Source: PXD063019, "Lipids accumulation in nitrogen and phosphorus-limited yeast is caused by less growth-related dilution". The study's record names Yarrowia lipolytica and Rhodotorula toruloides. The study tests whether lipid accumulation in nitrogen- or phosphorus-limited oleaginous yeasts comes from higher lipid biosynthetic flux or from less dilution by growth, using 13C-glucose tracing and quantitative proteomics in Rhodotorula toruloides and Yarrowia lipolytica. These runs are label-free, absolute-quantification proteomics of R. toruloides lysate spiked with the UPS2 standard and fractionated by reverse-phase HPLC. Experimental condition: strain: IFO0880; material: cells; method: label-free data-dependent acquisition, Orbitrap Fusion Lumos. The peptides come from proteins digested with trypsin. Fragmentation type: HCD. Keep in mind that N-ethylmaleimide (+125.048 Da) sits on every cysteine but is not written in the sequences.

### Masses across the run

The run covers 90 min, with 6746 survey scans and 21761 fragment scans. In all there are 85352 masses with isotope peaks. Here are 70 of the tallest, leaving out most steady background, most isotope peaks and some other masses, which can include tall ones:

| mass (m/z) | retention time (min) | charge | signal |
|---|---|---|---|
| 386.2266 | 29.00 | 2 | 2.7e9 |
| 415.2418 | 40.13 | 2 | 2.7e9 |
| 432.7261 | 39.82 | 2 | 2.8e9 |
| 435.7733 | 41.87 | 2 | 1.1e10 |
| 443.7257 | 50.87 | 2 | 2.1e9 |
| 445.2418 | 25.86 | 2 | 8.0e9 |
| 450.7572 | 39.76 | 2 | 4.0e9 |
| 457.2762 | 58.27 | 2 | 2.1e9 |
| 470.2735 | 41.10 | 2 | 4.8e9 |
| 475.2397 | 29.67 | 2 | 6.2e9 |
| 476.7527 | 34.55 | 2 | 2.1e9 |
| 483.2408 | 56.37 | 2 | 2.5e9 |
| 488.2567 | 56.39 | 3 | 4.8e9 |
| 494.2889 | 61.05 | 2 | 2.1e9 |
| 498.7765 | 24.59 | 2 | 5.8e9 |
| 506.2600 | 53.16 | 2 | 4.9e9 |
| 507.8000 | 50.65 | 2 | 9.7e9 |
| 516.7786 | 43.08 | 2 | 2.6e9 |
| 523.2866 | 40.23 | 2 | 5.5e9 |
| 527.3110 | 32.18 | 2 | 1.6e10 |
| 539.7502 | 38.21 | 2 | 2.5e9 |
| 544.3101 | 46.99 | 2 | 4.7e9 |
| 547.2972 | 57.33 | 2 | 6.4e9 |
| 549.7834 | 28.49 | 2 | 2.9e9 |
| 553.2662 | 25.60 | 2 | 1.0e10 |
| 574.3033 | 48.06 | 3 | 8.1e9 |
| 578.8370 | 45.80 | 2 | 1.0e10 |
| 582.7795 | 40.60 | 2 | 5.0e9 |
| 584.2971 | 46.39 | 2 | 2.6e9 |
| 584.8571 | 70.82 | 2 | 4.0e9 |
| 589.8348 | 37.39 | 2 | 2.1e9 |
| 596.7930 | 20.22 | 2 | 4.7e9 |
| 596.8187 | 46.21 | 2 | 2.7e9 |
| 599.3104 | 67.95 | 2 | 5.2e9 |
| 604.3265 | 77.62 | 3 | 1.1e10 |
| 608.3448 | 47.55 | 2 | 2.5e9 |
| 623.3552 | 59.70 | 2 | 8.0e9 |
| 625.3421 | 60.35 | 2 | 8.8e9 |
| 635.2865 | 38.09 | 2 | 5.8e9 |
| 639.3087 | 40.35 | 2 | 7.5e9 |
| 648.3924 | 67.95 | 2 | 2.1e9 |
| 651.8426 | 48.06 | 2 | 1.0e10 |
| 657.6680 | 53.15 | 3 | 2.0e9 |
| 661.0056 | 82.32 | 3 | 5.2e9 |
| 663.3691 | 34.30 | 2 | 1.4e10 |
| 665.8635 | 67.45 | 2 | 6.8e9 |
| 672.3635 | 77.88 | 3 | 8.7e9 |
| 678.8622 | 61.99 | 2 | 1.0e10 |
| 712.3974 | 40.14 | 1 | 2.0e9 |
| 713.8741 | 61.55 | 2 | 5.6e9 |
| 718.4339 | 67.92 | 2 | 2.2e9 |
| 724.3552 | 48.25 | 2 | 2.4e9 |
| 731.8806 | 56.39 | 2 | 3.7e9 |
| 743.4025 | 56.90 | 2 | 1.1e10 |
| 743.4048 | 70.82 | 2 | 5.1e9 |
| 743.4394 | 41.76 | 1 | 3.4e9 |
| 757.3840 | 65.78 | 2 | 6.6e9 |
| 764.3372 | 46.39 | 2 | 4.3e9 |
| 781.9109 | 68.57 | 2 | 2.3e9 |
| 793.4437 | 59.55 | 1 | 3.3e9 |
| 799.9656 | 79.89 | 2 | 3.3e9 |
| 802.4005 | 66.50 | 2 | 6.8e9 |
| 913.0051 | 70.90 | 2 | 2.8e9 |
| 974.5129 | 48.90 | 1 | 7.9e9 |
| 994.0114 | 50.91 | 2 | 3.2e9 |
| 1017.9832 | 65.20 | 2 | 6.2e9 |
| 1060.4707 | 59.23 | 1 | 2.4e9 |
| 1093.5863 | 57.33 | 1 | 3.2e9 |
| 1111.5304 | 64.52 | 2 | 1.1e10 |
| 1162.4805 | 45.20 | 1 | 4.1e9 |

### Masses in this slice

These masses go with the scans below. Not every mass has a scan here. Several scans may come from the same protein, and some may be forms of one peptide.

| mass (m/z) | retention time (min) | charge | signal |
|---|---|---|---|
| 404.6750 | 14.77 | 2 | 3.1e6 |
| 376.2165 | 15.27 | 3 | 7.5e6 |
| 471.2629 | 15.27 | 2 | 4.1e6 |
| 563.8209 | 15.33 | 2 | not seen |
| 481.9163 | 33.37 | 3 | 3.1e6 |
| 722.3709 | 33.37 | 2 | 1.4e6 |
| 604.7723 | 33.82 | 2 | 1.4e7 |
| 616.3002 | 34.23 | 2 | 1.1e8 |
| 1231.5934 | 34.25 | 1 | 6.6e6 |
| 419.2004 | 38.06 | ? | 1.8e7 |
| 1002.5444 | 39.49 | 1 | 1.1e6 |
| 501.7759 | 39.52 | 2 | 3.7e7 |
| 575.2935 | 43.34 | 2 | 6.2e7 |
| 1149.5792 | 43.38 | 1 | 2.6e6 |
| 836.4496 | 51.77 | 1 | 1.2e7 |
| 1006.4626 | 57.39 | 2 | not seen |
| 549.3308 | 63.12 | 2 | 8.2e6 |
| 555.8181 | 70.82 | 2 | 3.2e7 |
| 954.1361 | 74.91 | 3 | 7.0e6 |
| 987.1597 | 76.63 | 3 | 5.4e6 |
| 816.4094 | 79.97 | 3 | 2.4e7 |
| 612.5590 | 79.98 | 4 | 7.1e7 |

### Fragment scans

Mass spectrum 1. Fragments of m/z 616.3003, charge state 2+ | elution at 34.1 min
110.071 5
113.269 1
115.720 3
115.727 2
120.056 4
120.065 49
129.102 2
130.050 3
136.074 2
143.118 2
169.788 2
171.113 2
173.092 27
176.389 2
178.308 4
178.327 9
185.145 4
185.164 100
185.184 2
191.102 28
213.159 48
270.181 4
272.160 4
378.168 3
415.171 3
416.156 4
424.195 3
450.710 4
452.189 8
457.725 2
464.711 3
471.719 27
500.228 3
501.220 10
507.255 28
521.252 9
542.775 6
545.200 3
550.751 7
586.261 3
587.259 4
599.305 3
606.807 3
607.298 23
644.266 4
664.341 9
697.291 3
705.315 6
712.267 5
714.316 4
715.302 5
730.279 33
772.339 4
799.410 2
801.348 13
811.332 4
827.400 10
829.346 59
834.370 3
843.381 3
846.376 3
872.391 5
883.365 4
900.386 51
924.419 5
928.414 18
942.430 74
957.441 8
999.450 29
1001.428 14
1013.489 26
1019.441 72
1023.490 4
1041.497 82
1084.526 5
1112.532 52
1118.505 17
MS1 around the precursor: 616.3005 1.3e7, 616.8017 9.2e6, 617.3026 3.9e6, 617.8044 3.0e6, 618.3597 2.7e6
Assigned peaks: 185.164 -> a2 | 1041.497 -> b9 | 942.430 -> b8 | 1019.441 -> y9 | 1112.532 -> b10 | 120.065 -> y1 | 213.159 -> b2 | 191.102 -> y2 | 173.092 -> y2-H2O | 471.719 -> b8²⁺ | 607.298 -> precursor-H2O²⁺ | 1118.505 -> y10 | 1001.428 -> y9-H2O | 501.220 -> y9-H2O²⁺ | 827.400 -> b7 | 664.341 -> b6 | 521.252 -> b9²⁺ | 452.189 -> int(GQEH) | 550.751 -> y10-H2O²⁺ | 705.315 -> y6 | 924.419 -> b8-H2O | 110.071 -> imm H | 1023.490 -> b9-H2O | 272.160 -> y3-H2O | 416.156 -> int(HYD) | 270.181 -> b3 | 834.370 -> y7 | 545.200 -> int(EHYD) | 378.168 -> int(YDV) | 799.410 -> a7 | 143.118 -> int(VA-CO) | 171.113 -> int(VA) | 136.074 -> imm Y
Interpretation: IVGQEHYDVAT
Match confidence: 0.99

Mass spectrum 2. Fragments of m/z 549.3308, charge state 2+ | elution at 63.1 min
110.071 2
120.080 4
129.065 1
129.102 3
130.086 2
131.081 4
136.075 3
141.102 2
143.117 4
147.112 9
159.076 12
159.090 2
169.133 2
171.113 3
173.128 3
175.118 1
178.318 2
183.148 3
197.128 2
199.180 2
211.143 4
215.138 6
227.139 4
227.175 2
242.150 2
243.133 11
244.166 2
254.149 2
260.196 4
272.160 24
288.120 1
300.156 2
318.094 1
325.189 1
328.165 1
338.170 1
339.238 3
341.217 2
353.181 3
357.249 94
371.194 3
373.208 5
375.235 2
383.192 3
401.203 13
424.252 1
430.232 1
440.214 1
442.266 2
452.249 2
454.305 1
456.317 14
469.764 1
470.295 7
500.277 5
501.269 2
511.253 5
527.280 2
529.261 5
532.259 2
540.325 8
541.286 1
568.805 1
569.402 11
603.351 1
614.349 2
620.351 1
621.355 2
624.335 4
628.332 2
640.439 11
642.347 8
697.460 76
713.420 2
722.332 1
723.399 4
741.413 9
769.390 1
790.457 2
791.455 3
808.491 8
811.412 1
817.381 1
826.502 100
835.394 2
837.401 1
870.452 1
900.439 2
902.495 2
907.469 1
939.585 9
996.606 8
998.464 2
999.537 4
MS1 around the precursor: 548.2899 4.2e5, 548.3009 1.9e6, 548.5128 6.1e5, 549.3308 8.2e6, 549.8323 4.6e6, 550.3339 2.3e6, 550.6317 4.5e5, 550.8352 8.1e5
Assigned peaks: 826.502 -> y8 | 357.249 -> y3 | 697.460 -> y7 | 272.160 -> b3 | 456.317 -> y4 | 401.203 -> b4 | 159.076 -> b2 | 243.133 -> int(IE) | 640.439 -> y6 | 569.402 -> y5 | 939.585 -> y9 | 741.413 -> b8 | 147.112 -> y1 | 808.491 -> y8-H2O | 540.325 -> precursor-H2O²⁺ | 996.606 -> y10 | 642.347 -> b7 | 470.295 -> y9²⁺ | 215.138 -> int(IE-CO) | 373.208 -> a4 | 511.253 -> b6-H2O | 529.261 -> b6 | 211.143 -> int(PL) | 131.081 -> a2 | 260.196 -> y2 | 624.335 -> b7-H2O | 723.399 -> b8-H2O | 143.117 -> int(GI-CO) | 371.194 -> int(IEGA) | 183.148 -> int(PL-CO) | 383.192 -> b4-H2O | 171.113 -> int(GI) | 129.102 -> y1-H2O | 339.238 -> y3-H2O | 614.349 -> a7 | 242.150 -> int(GAL) | 244.166 -> a3 | 501.269 -> a6 | 713.420 -> a8 | 130.086 -> y1-NH3 | 254.149 -> b3-H2O | 341.217 -> int(GALV) | 197.128 -> int(VP) | 169.133 -> int(VP-CO) | 300.156 -> int(GIE) | 440.214 -> b5-H2O | 129.065 -> int(GA)
Interpretation: TGIEGALVPLK
Match confidence: 0.99

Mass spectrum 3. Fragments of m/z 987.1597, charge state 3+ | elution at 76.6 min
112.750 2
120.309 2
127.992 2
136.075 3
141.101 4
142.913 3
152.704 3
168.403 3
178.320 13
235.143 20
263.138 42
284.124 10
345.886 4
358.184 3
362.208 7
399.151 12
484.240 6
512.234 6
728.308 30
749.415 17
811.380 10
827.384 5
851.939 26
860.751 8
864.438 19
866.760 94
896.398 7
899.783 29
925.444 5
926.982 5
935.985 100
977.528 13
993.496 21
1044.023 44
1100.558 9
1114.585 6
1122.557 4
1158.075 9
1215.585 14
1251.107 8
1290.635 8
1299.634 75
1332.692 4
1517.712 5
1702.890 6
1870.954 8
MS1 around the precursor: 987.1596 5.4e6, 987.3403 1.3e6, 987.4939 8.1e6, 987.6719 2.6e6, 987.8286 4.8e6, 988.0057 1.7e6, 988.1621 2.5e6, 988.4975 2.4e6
Assigned peaks: 935.985 -> y18²⁺ | 866.760 -> y25³⁺ | 1299.634 -> y25²⁺ | 1044.023 -> y20²⁺ | 263.138 -> b2 | 899.783 -> y26³⁺ | 851.939 -> y16²⁺ | 993.496 -> y19²⁺ | 235.143 -> a2 | 864.438 -> y8 | 749.415 -> y7 | 1215.585 -> y23²⁺ | 977.528 -> y9 | 399.151 -> int(PADD) | 284.124 -> int(PAD) | 1158.075 -> y22²⁺ | 1100.558 -> y21²⁺ | 1870.954 -> y18 | 1290.635 -> y25-H2O²⁺ | 1251.107 -> y24²⁺ | 362.208 -> b3 | 512.234 -> int(PADDL) | 1114.585 -> y10 | 1702.890 -> y16 | 926.982 -> y18-H2O²⁺ | 1332.692 -> y12 | 136.075 -> imm Y
Interpretation: VYVPADDLTDPAPATTFAHLDATTTLSR
Match confidence: 0.99

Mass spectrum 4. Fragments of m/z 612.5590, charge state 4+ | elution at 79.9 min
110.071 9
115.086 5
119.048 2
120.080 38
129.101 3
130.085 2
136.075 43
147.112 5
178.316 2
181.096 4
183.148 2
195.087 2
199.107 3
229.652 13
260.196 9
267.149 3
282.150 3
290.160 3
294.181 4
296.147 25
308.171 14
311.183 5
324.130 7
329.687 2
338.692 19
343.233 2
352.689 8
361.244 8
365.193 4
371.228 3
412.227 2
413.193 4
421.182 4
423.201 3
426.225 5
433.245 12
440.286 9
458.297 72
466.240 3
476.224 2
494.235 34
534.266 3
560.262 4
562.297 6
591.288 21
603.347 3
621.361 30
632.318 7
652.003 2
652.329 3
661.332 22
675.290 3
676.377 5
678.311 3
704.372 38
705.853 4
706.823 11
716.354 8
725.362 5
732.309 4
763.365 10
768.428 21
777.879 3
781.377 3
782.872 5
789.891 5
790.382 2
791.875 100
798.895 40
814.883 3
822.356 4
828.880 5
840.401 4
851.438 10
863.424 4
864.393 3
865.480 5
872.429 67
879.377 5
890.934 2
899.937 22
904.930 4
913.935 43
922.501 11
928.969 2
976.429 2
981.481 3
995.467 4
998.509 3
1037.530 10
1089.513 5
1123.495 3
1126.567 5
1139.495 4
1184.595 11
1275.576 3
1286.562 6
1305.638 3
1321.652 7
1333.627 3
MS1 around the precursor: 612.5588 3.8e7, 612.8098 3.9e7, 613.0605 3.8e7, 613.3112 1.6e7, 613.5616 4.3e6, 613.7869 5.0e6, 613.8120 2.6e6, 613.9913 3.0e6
Assigned peaks: 791.875 -> b14²⁺ | 458.297 -> y4 | 872.429 -> y14²⁺ | 913.935 -> b16²⁺ | 136.075 -> imm Y | 798.895 -> y13²⁺ | 120.080 -> imm F | 704.372 -> b7 | 494.235 -> b5 | 621.361 -> y5 | 296.147 -> b6²⁺ | 661.332 -> y11²⁺ | 768.428 -> y6 | 591.288 -> b6 | 308.171 -> b3 | 229.652 -> y4²⁺ | 433.245 -> y7²⁺ | 1184.595 -> y10 | 922.501 -> y8 | 1037.530 -> y9 | 763.365 -> b13²⁺ | 851.438 -> b8 | 110.071 -> imm H | 440.286 -> y4-H2O | 260.196 -> y2 | 716.354 -> y12-H2O²⁺ | 361.244 -> y3 | 352.689 -> b7²⁺ | 1321.652 -> y11 | 632.318 -> b11²⁺ | 324.130 -> int(HGE) | 865.480 -> y7 | 311.183 -> y5²⁺ | 426.225 -> b8²⁺ | 1126.567 -> b10 | 147.112 -> y1 | 789.891 -> y13-H2O²⁺ | 782.872 -> b14-H2O²⁺ | 725.362 -> y12²⁺ | 676.377 -> a7 | 365.193 -> b4 | 705.853 -> b12²⁺ | 904.930 -> b16-H2O²⁺ | 840.401 -> b15²⁺ | 560.262 -> int(FFQH) | 863.424 -> y14-H2O²⁺ | 181.096 -> int(PT-H2O) | 413.193 -> int(FQH) | 421.182 -> int(HGEP) | 995.467 -> b17²⁺ | 603.347 -> y5-H2O | 129.101 -> y1-H2O | 466.240 -> a5 | 290.160 -> b3-H2O | 652.329 -> y11-H2O²⁺ | 423.201 -> int(FFQ) | 199.107 -> int(PT) | 998.509 -> b9 | 343.233 -> y3-H2O | 476.224 -> b5-H2O | 130.085 -> y1-NH3 | 652.003 -> y16³⁺ | 790.382 -> y13-NH3²⁺ | 928.969 -> y15²⁺ | 195.087 -> int(HG)
Interpretation: AVHGEPLFFQHFDGPFYPTLK
Match confidence: 0.99

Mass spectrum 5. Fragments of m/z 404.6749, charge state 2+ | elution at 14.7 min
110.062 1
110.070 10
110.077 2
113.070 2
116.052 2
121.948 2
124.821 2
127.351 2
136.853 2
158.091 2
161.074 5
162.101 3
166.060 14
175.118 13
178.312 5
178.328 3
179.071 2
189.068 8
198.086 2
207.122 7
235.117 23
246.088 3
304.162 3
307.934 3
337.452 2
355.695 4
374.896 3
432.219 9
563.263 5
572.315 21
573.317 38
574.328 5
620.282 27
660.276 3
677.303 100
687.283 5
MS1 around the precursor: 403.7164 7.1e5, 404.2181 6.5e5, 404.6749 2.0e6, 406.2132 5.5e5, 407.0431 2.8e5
Assigned peaks: 677.303 -> y6 | 620.282 -> y5 | 175.118 -> y1 | 432.219 -> y3 | 189.068 -> b2 | 161.074 -> a2 | 563.263 -> y4 | 246.088 -> b3 | 304.162 -> y2 | 660.276 -> y6-NH3 | 158.091 -> y1-NH3
Interpretation: MGGMQER
Match confidence: 0.99

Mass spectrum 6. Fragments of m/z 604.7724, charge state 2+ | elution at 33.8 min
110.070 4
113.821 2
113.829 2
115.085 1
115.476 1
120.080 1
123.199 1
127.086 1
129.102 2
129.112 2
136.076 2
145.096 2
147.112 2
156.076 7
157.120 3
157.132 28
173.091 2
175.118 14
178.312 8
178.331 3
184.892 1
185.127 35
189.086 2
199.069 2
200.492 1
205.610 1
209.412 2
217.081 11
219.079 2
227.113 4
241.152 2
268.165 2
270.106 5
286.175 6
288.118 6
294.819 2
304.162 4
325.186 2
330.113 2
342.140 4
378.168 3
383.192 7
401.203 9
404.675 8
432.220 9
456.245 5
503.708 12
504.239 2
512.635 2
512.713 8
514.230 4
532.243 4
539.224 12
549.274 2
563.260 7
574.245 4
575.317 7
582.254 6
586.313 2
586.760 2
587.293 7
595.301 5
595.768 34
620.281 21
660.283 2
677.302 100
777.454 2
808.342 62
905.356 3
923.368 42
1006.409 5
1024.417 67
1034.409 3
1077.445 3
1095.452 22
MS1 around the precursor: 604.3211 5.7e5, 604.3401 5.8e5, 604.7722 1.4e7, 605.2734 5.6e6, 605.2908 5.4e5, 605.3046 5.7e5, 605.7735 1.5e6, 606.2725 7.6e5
Against scan 5, the neutral mass is about 400.19 Da heavier. Shared peaks include scan 5's y1, y2, y3, y4, y5 and y6.
Assigned peaks: 677.302 -> y6 | 1024.417 -> y9 | 808.342 -> y7 | 923.368 -> y8 | 185.127 -> b2 | 595.768 -> precursor-H2O²⁺ | 157.132 -> a2 | 1095.452 -> y10 | 620.281 -> y5 | 175.118 -> y1 | 539.224 -> y10-H2O²⁺ | 503.708 -> y9-H2O²⁺ | 217.081 -> int(TD) | 401.203 -> b4 | 432.220 -> y3 | 512.713 -> y9²⁺ | 404.675 -> y7²⁺ | 563.260 -> y4 | 383.192 -> b4-H2O | 286.175 -> b3 | 288.118 -> int(ATD) | 1006.409 -> y9-H2O | 270.106 -> int(ATD-H2O) | 514.230 -> b5-H2O | 304.162 -> y2 | 532.243 -> b5 | 1077.445 -> y10-H2O | 905.356 -> y8-H2O | 145.096 -> int(AT-CO) | 189.086 -> int(TD-CO) | 268.165 -> b3-H2O | 199.069 -> int(TD-H2O) | 173.091 -> int(AT) | 129.112 -> imm R
Interpretation: LATDMGGMQER
Match confidence: 0.99

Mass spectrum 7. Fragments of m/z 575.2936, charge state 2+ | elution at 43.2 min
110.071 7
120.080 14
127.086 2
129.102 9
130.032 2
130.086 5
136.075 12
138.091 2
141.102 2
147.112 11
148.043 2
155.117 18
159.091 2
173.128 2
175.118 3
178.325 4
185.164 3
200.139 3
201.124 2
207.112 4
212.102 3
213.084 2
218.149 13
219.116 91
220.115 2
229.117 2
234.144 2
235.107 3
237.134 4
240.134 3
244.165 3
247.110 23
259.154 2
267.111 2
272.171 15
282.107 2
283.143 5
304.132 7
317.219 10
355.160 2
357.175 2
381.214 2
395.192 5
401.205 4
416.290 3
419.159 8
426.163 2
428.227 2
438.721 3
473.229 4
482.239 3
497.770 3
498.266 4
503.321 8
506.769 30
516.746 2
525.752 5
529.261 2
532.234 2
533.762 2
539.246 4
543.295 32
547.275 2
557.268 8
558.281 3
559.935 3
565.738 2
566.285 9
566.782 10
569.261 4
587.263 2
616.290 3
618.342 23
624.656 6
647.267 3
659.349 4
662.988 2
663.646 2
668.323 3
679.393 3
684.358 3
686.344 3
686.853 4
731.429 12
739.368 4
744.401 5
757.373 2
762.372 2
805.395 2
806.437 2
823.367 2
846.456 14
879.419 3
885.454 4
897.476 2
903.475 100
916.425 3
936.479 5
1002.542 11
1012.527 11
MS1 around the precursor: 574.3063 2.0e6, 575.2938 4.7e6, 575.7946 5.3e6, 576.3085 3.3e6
Assigned peaks: 903.475 -> y9 | 219.116 -> a2 | 543.295 -> precursor-CH4SO²⁺ | 247.110 -> b2 | 618.342 -> y6 | 846.456 -> y8 | 218.149 -> y2 | 731.429 -> y7 | 1002.542 -> y10 | 147.112 -> y1 | 317.219 -> y3 | 566.782 -> precursor-NH3²⁺ | 129.102 -> y1-H2O | 566.285 -> precursor-H2O²⁺ | 503.321 -> y5 | 419.159 -> b4 | 304.132 -> b3 | 130.086 -> y1-NH3 | 401.205 -> int(DSVV) | 416.290 -> y4 | 200.139 -> y2-H2O | 647.267 -> b6 | 240.134 -> b3-CH4SO | 355.160 -> b4-CH4SO | 229.117 -> int(DI) | 201.124 -> y2-NH3
Interpretation: M[Oxidation]VGDIDSVVAK
Match confidence: 0.99

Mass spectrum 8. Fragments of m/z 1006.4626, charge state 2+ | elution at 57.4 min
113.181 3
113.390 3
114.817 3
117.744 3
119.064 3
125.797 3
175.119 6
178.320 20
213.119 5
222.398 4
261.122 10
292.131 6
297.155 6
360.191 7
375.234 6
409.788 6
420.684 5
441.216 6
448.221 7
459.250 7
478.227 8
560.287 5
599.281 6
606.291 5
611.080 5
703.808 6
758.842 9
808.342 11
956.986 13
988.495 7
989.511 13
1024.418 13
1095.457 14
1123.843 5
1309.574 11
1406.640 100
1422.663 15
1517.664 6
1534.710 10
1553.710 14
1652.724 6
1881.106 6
Compared with scan 6, the neutral mass is about 803.38 Da heavier. The peaks in common include that scan's y1, y7, y9 and y10. Shifted by that mass: that scan's b2 to 988.495 (b10 here).
Assigned peaks: 1406.640 -> y13 | 1095.457 -> y10 | 1024.418 -> y9 | 1309.574 -> y12 | 808.342 -> y7 | 1534.710 -> y14 | 758.842 -> y14-H2O²⁺ | 478.227 -> b5 | 988.495 -> b10 | 448.221 -> int(VGYQ) | 292.131 -> int(YQ) | 175.119 -> y1 | 1517.664 -> y14-NH3 | 297.155 -> b4-H2O | 606.291 -> b6
Interpretation: SAVGYQPTLATDMGGMQER
Match confidence: 0.90

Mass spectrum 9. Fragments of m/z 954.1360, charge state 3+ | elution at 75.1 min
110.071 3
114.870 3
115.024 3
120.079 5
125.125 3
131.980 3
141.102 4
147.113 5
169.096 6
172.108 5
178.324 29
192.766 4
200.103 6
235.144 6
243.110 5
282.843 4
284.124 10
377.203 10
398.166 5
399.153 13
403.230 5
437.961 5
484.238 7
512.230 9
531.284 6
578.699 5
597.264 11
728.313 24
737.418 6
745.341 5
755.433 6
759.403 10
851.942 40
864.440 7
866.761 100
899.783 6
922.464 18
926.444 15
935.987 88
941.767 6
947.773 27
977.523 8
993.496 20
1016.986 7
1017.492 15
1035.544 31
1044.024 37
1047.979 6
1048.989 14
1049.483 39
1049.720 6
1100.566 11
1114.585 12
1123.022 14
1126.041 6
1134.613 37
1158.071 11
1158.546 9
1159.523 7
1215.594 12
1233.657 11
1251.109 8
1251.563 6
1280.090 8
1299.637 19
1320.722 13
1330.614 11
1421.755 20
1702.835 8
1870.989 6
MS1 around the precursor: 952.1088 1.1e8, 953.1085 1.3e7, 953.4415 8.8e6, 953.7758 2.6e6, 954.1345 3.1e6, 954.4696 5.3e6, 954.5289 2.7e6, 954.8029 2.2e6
Compared with scan 3, the neutral mass is about 99.07 Da lighter. The peaks in common include scan 3's y20²⁺, y21²⁺, y22²⁺, y23²⁺, y24²⁺, y25²⁺, y25³⁺ and y26³⁺.
Assigned peaks: 866.761 -> y25³⁺ | 935.987 -> y18²⁺ | 851.942 -> y16²⁺ | 1044.024 -> y20²⁺ | 993.496 -> y19²⁺ | 1299.637 -> y25²⁺ | 399.153 -> int(PADD) | 1215.594 -> y23²⁺ | 1114.585 -> y10 | 1158.071 -> y22²⁺ | 1100.566 -> y21²⁺ | 284.124 -> int(PAD) | 1251.109 -> y24²⁺ | 977.523 -> y9 | 864.440 -> y8 | 899.783 -> y26³⁺ | 235.144 -> a2 | 120.079 -> imm F | 110.071 -> imm H
Interpretation: YVPADDLTDPAPATTFAHLDATTTLSR
Match confidence: 0.90

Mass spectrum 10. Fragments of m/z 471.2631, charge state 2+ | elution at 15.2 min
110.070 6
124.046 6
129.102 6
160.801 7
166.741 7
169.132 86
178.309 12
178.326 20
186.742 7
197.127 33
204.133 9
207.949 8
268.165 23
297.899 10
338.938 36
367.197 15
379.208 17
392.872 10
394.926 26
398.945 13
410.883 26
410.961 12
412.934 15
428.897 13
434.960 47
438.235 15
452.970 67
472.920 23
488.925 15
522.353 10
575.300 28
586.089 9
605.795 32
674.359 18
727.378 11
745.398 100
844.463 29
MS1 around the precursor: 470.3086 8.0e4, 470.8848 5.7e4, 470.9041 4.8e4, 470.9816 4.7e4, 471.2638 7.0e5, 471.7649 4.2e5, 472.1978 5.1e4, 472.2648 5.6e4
Assigned peaks: 745.398 -> y7 | 169.132 -> a2 | 197.127 -> b2 | 844.463 -> y8 | 268.165 -> b3 | 674.359 -> y6 | 379.208 -> int(AVHA) | 367.197 -> y3 | 438.235 -> y4 | 204.133 -> y2 | 110.070 -> imm H | 129.102 -> y1-H2O
Interpretation: PVAVHAYGK
Match confidence: 0.99

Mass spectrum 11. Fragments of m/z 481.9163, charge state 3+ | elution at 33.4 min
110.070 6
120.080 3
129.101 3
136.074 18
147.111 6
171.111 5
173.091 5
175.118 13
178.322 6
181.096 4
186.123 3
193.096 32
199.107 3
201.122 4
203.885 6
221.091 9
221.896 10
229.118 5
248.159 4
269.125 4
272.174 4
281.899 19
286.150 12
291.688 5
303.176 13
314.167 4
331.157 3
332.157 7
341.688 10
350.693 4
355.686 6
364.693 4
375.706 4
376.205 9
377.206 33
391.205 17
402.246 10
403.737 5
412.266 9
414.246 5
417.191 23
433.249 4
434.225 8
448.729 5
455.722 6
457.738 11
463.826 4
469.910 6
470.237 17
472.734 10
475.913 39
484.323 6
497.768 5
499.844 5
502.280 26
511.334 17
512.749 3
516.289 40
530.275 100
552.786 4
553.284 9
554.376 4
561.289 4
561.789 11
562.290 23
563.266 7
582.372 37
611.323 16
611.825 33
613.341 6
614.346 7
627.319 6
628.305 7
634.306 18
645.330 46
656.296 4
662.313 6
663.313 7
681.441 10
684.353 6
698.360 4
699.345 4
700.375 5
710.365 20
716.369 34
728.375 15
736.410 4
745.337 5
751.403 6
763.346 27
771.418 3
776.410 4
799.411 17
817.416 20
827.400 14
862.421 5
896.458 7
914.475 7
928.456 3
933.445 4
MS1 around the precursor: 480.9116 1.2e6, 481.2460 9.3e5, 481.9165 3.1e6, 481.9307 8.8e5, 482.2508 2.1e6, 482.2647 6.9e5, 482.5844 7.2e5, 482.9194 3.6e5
Assigned peaks: 530.275 -> b4 | 645.330 -> y5 | 516.289 -> y4 | 475.913 -> precursor-H2O³⁺ | 716.369 -> y6 | 502.280 -> a4 | 417.191 -> b3 | 710.365 -> b6-H2O | 817.416 -> y7 | 391.205 -> b7-H2O²⁺ | 799.411 -> b7 | 728.375 -> b6 | 303.176 -> y2 | 175.118 -> y1 | 286.150 -> b2 | 457.738 -> y8²⁺ | 402.246 -> y3 | 896.458 -> y8-H2O | 628.305 -> y5-NH3 | 914.475 -> y8 | 355.686 -> b6-H2O²⁺ | 455.722 -> b8-H2O²⁺ | 171.111 -> int(PT-CO) | 448.729 -> y8-H2O²⁺ | 173.091 -> int(TA) | 364.693 -> b6²⁺ | 699.345 -> y6-NH3 | 314.167 -> b5²⁺ | 181.096 -> int(PT-H2O) | 698.360 -> y6-H2O | 269.125 -> b2-NH3 | 199.107 -> int(PT) | 512.749 -> b9-H2O²⁺ | 928.456 -> b8 | 771.418 -> a7
Interpretation: REMLPTAENVQR
Match confidence: 0.99
Further peaks fit a co-eluting peptide: RAAIVAVEAEGETK [z=3] - 147.111 -> y1 | 248.159 -> y2 | 412.266 -> b4 | 434.225 -> y4 | 511.334 -> b5 | 563.266 -> y5 | 582.372 -> b6 | 634.306 -> y6 | 681.441 -> b7 | 763.346 -> y7 | 933.445 -> y9

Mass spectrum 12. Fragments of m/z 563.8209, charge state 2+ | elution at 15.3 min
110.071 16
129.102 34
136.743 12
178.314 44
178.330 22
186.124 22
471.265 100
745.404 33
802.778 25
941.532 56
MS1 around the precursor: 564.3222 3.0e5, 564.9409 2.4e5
Assigned peaks: 471.265 -> y9²⁺ | 941.532 -> y9 | 129.102 -> y1-H2O | 745.404 -> y7 | 186.124 -> b2 | 110.071 -> imm H
Interpretation: GKPVAVHAYGK
Match confidence: 0.60

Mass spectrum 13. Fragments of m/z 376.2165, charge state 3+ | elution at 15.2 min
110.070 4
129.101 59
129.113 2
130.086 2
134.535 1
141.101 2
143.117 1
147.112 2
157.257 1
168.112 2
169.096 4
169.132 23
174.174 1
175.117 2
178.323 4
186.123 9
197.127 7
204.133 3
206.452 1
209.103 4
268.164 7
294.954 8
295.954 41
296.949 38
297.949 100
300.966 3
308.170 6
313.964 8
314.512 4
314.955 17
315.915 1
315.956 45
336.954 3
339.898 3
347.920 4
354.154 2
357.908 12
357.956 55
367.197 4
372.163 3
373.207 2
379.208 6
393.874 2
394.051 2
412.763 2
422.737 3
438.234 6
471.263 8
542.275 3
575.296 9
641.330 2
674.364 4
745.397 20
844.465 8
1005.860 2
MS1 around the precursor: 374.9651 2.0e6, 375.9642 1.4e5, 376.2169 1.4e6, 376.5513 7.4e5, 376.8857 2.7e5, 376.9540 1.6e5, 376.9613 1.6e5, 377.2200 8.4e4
Against scan 10, this peptide measures about 185.12 Da heavier. The peaks in common include scan 10's y2, y3, y4, y6, y7 and y8.
Assigned peaks: 129.101 -> y1-H2O | 745.397 -> y7 | 186.123 -> b2 | 575.296 -> y5 | 844.465 -> y8 | 471.263 -> y9²⁺ | 268.164 -> b6-NH3²⁺ | 438.234 -> y4 | 674.364 -> y6 | 110.070 -> imm H | 367.197 -> y3 | 314.512 -> y9³⁺ | 169.096 -> b2-NH3 | 204.133 -> y2 | 422.737 -> y8²⁺ | 373.207 -> y7²⁺ | 168.112 -> b2-H2O | 130.086 -> y1-NH3 | 147.112 -> y1
Interpretation: GKPVAVHAYGK
Match confidence: 0.99

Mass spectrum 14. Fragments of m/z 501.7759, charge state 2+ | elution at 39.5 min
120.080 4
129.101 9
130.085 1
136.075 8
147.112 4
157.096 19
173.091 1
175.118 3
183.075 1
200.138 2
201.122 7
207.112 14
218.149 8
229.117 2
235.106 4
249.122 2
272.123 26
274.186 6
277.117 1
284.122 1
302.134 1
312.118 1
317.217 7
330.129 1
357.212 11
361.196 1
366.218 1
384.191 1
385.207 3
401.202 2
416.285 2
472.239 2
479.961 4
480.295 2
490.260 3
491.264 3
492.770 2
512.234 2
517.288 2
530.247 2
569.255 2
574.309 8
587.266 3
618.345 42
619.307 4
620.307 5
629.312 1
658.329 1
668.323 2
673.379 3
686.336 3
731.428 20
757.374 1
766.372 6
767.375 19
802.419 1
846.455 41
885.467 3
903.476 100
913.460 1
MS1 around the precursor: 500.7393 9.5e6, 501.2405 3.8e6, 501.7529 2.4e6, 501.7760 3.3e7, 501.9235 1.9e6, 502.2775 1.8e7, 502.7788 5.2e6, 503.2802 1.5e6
Compared with scan 7, the neutral mass is about 147.04 Da lighter. The peaks in common include scan 7's y1, y2, y3, y4, y6, y7, y8 and y9. Moved by the same mass: that scan's b3 to 157.096 (b2 here), b4 to 272.123 (b3 here).
Assigned peaks: 903.476 -> y9 | 618.345 -> y6 | 846.455 -> y8 | 272.123 -> b3 | 731.428 -> y7 | 157.096 -> b2 | 357.212 -> y7-H2O²⁺ | 129.101 -> a2 | 218.149 -> y2 | 317.217 -> y3 | 201.122 -> y2-NH3 | 147.112 -> y1 | 587.266 -> b6 | 385.207 -> b4 | 885.467 -> y9-H2O | 686.336 -> b7 | 416.285 -> y4 | 229.117 -> int(DI) | 200.138 -> y2-H2O | 492.770 -> precursor-H2O²⁺ | 668.323 -> b7-H2O | 569.255 -> b6-H2O | 401.202 -> int(DSVV) | 284.122 -> int(DSV-H2O) | 130.085 -> y1-NH3 | 302.134 -> int(DSV) | 366.218 -> y7²⁺
Interpretation: VGDIDSVVAK
Match confidence: 0.99

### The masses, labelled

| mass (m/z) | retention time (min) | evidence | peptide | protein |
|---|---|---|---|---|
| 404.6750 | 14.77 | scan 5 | MGGMQER | ATP synthase subunit beta (A0A061BL56) |
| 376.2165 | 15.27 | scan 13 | GKPVAVHAYGK | RHTO0S16e04984g1_1 (A0A061BEA5) |
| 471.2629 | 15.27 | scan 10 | PVAVHAYGK | RHTO0S16e04984g1_1 (A0A061BEA5) |
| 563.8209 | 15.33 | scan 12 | GKPVAVHAYGK (uncertain) | RHTO0S16e04984g1_1 (A0A061BEA5), if the peptide is right |
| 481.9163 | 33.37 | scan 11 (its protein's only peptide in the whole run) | REMLPTAENVQR | Microtubule associated protein (A0A511KKG7) (rests on one peptide) |
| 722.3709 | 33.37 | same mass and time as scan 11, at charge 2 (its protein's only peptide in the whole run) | REMLPTAENVQR | Microtubule associated protein (A0A511KKG7) (rests on one peptide) |
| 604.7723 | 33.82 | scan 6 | LATDMGGMQER | ATP synthase subunit beta (A0A061BL56) |
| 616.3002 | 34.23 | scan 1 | IVGQEHYDVAT | ATP synthase subunit beta (A0A061BL56) |
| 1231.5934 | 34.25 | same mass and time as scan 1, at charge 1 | IVGQEHYDVAT | ATP synthase subunit beta (A0A061BL56) |
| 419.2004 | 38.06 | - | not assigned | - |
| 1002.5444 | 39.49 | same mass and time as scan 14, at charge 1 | VGDIDSVVAK | ATP synthase subunit beta (A0A061BL56) |
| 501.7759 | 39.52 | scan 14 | VGDIDSVVAK | ATP synthase subunit beta (A0A061BL56) |
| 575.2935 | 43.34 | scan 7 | M[Oxidation]VGDIDSVVAK | ATP synthase subunit beta (A0A061BL56) |
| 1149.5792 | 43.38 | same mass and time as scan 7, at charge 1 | M[Oxidation]VGDIDSVVAK | ATP synthase subunit beta (A0A061BL56) |
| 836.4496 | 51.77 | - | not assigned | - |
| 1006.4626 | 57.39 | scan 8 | SAVGYQPTLATDMGGMQER | ATP synthase subunit beta (A0A061BL56) |
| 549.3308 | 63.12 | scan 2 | TGIEGALVPLK | ATP synthase subunit beta (A0A061BL56) |
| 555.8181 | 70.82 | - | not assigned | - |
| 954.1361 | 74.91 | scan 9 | YVPADDLTDPAPATTFAHLDATTTLSR | ATP synthase subunit beta (A0A061BL56) |
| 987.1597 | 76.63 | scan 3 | VYVPADDLTDPAPATTFAHLDATTTLSR | ATP synthase subunit beta (A0A061BL56) |
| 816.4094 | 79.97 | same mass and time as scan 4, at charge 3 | AVHGEPLFFQHFDGPFYPTLK | RHTO0S16e04984g1_1 (A0A061BEA5) |
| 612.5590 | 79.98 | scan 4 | AVHGEPLFFQHFDGPFYPTLK | RHTO0S16e04984g1_1 (A0A061BEA5) |

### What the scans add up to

- Scans 1, 2, 3, 5, 6, 7, 8, 9 and 14: 9 peptides of ATP synthase subunit beta (RHTO0S_15e02234g, A0A061BL56). These scans cover residues 335-353, 368-395, 420-430, 483-493 and 517-527 of its 539 residues.
- Scans 4, 10 and 13: 3 peptides of RHTO0S16e04984g1_1 (RHTO0S_16e04984g, A0A061BEA5). These scans cover residues 146-166 and 216-226 of its 267 residues. Scan 12 may belong here too.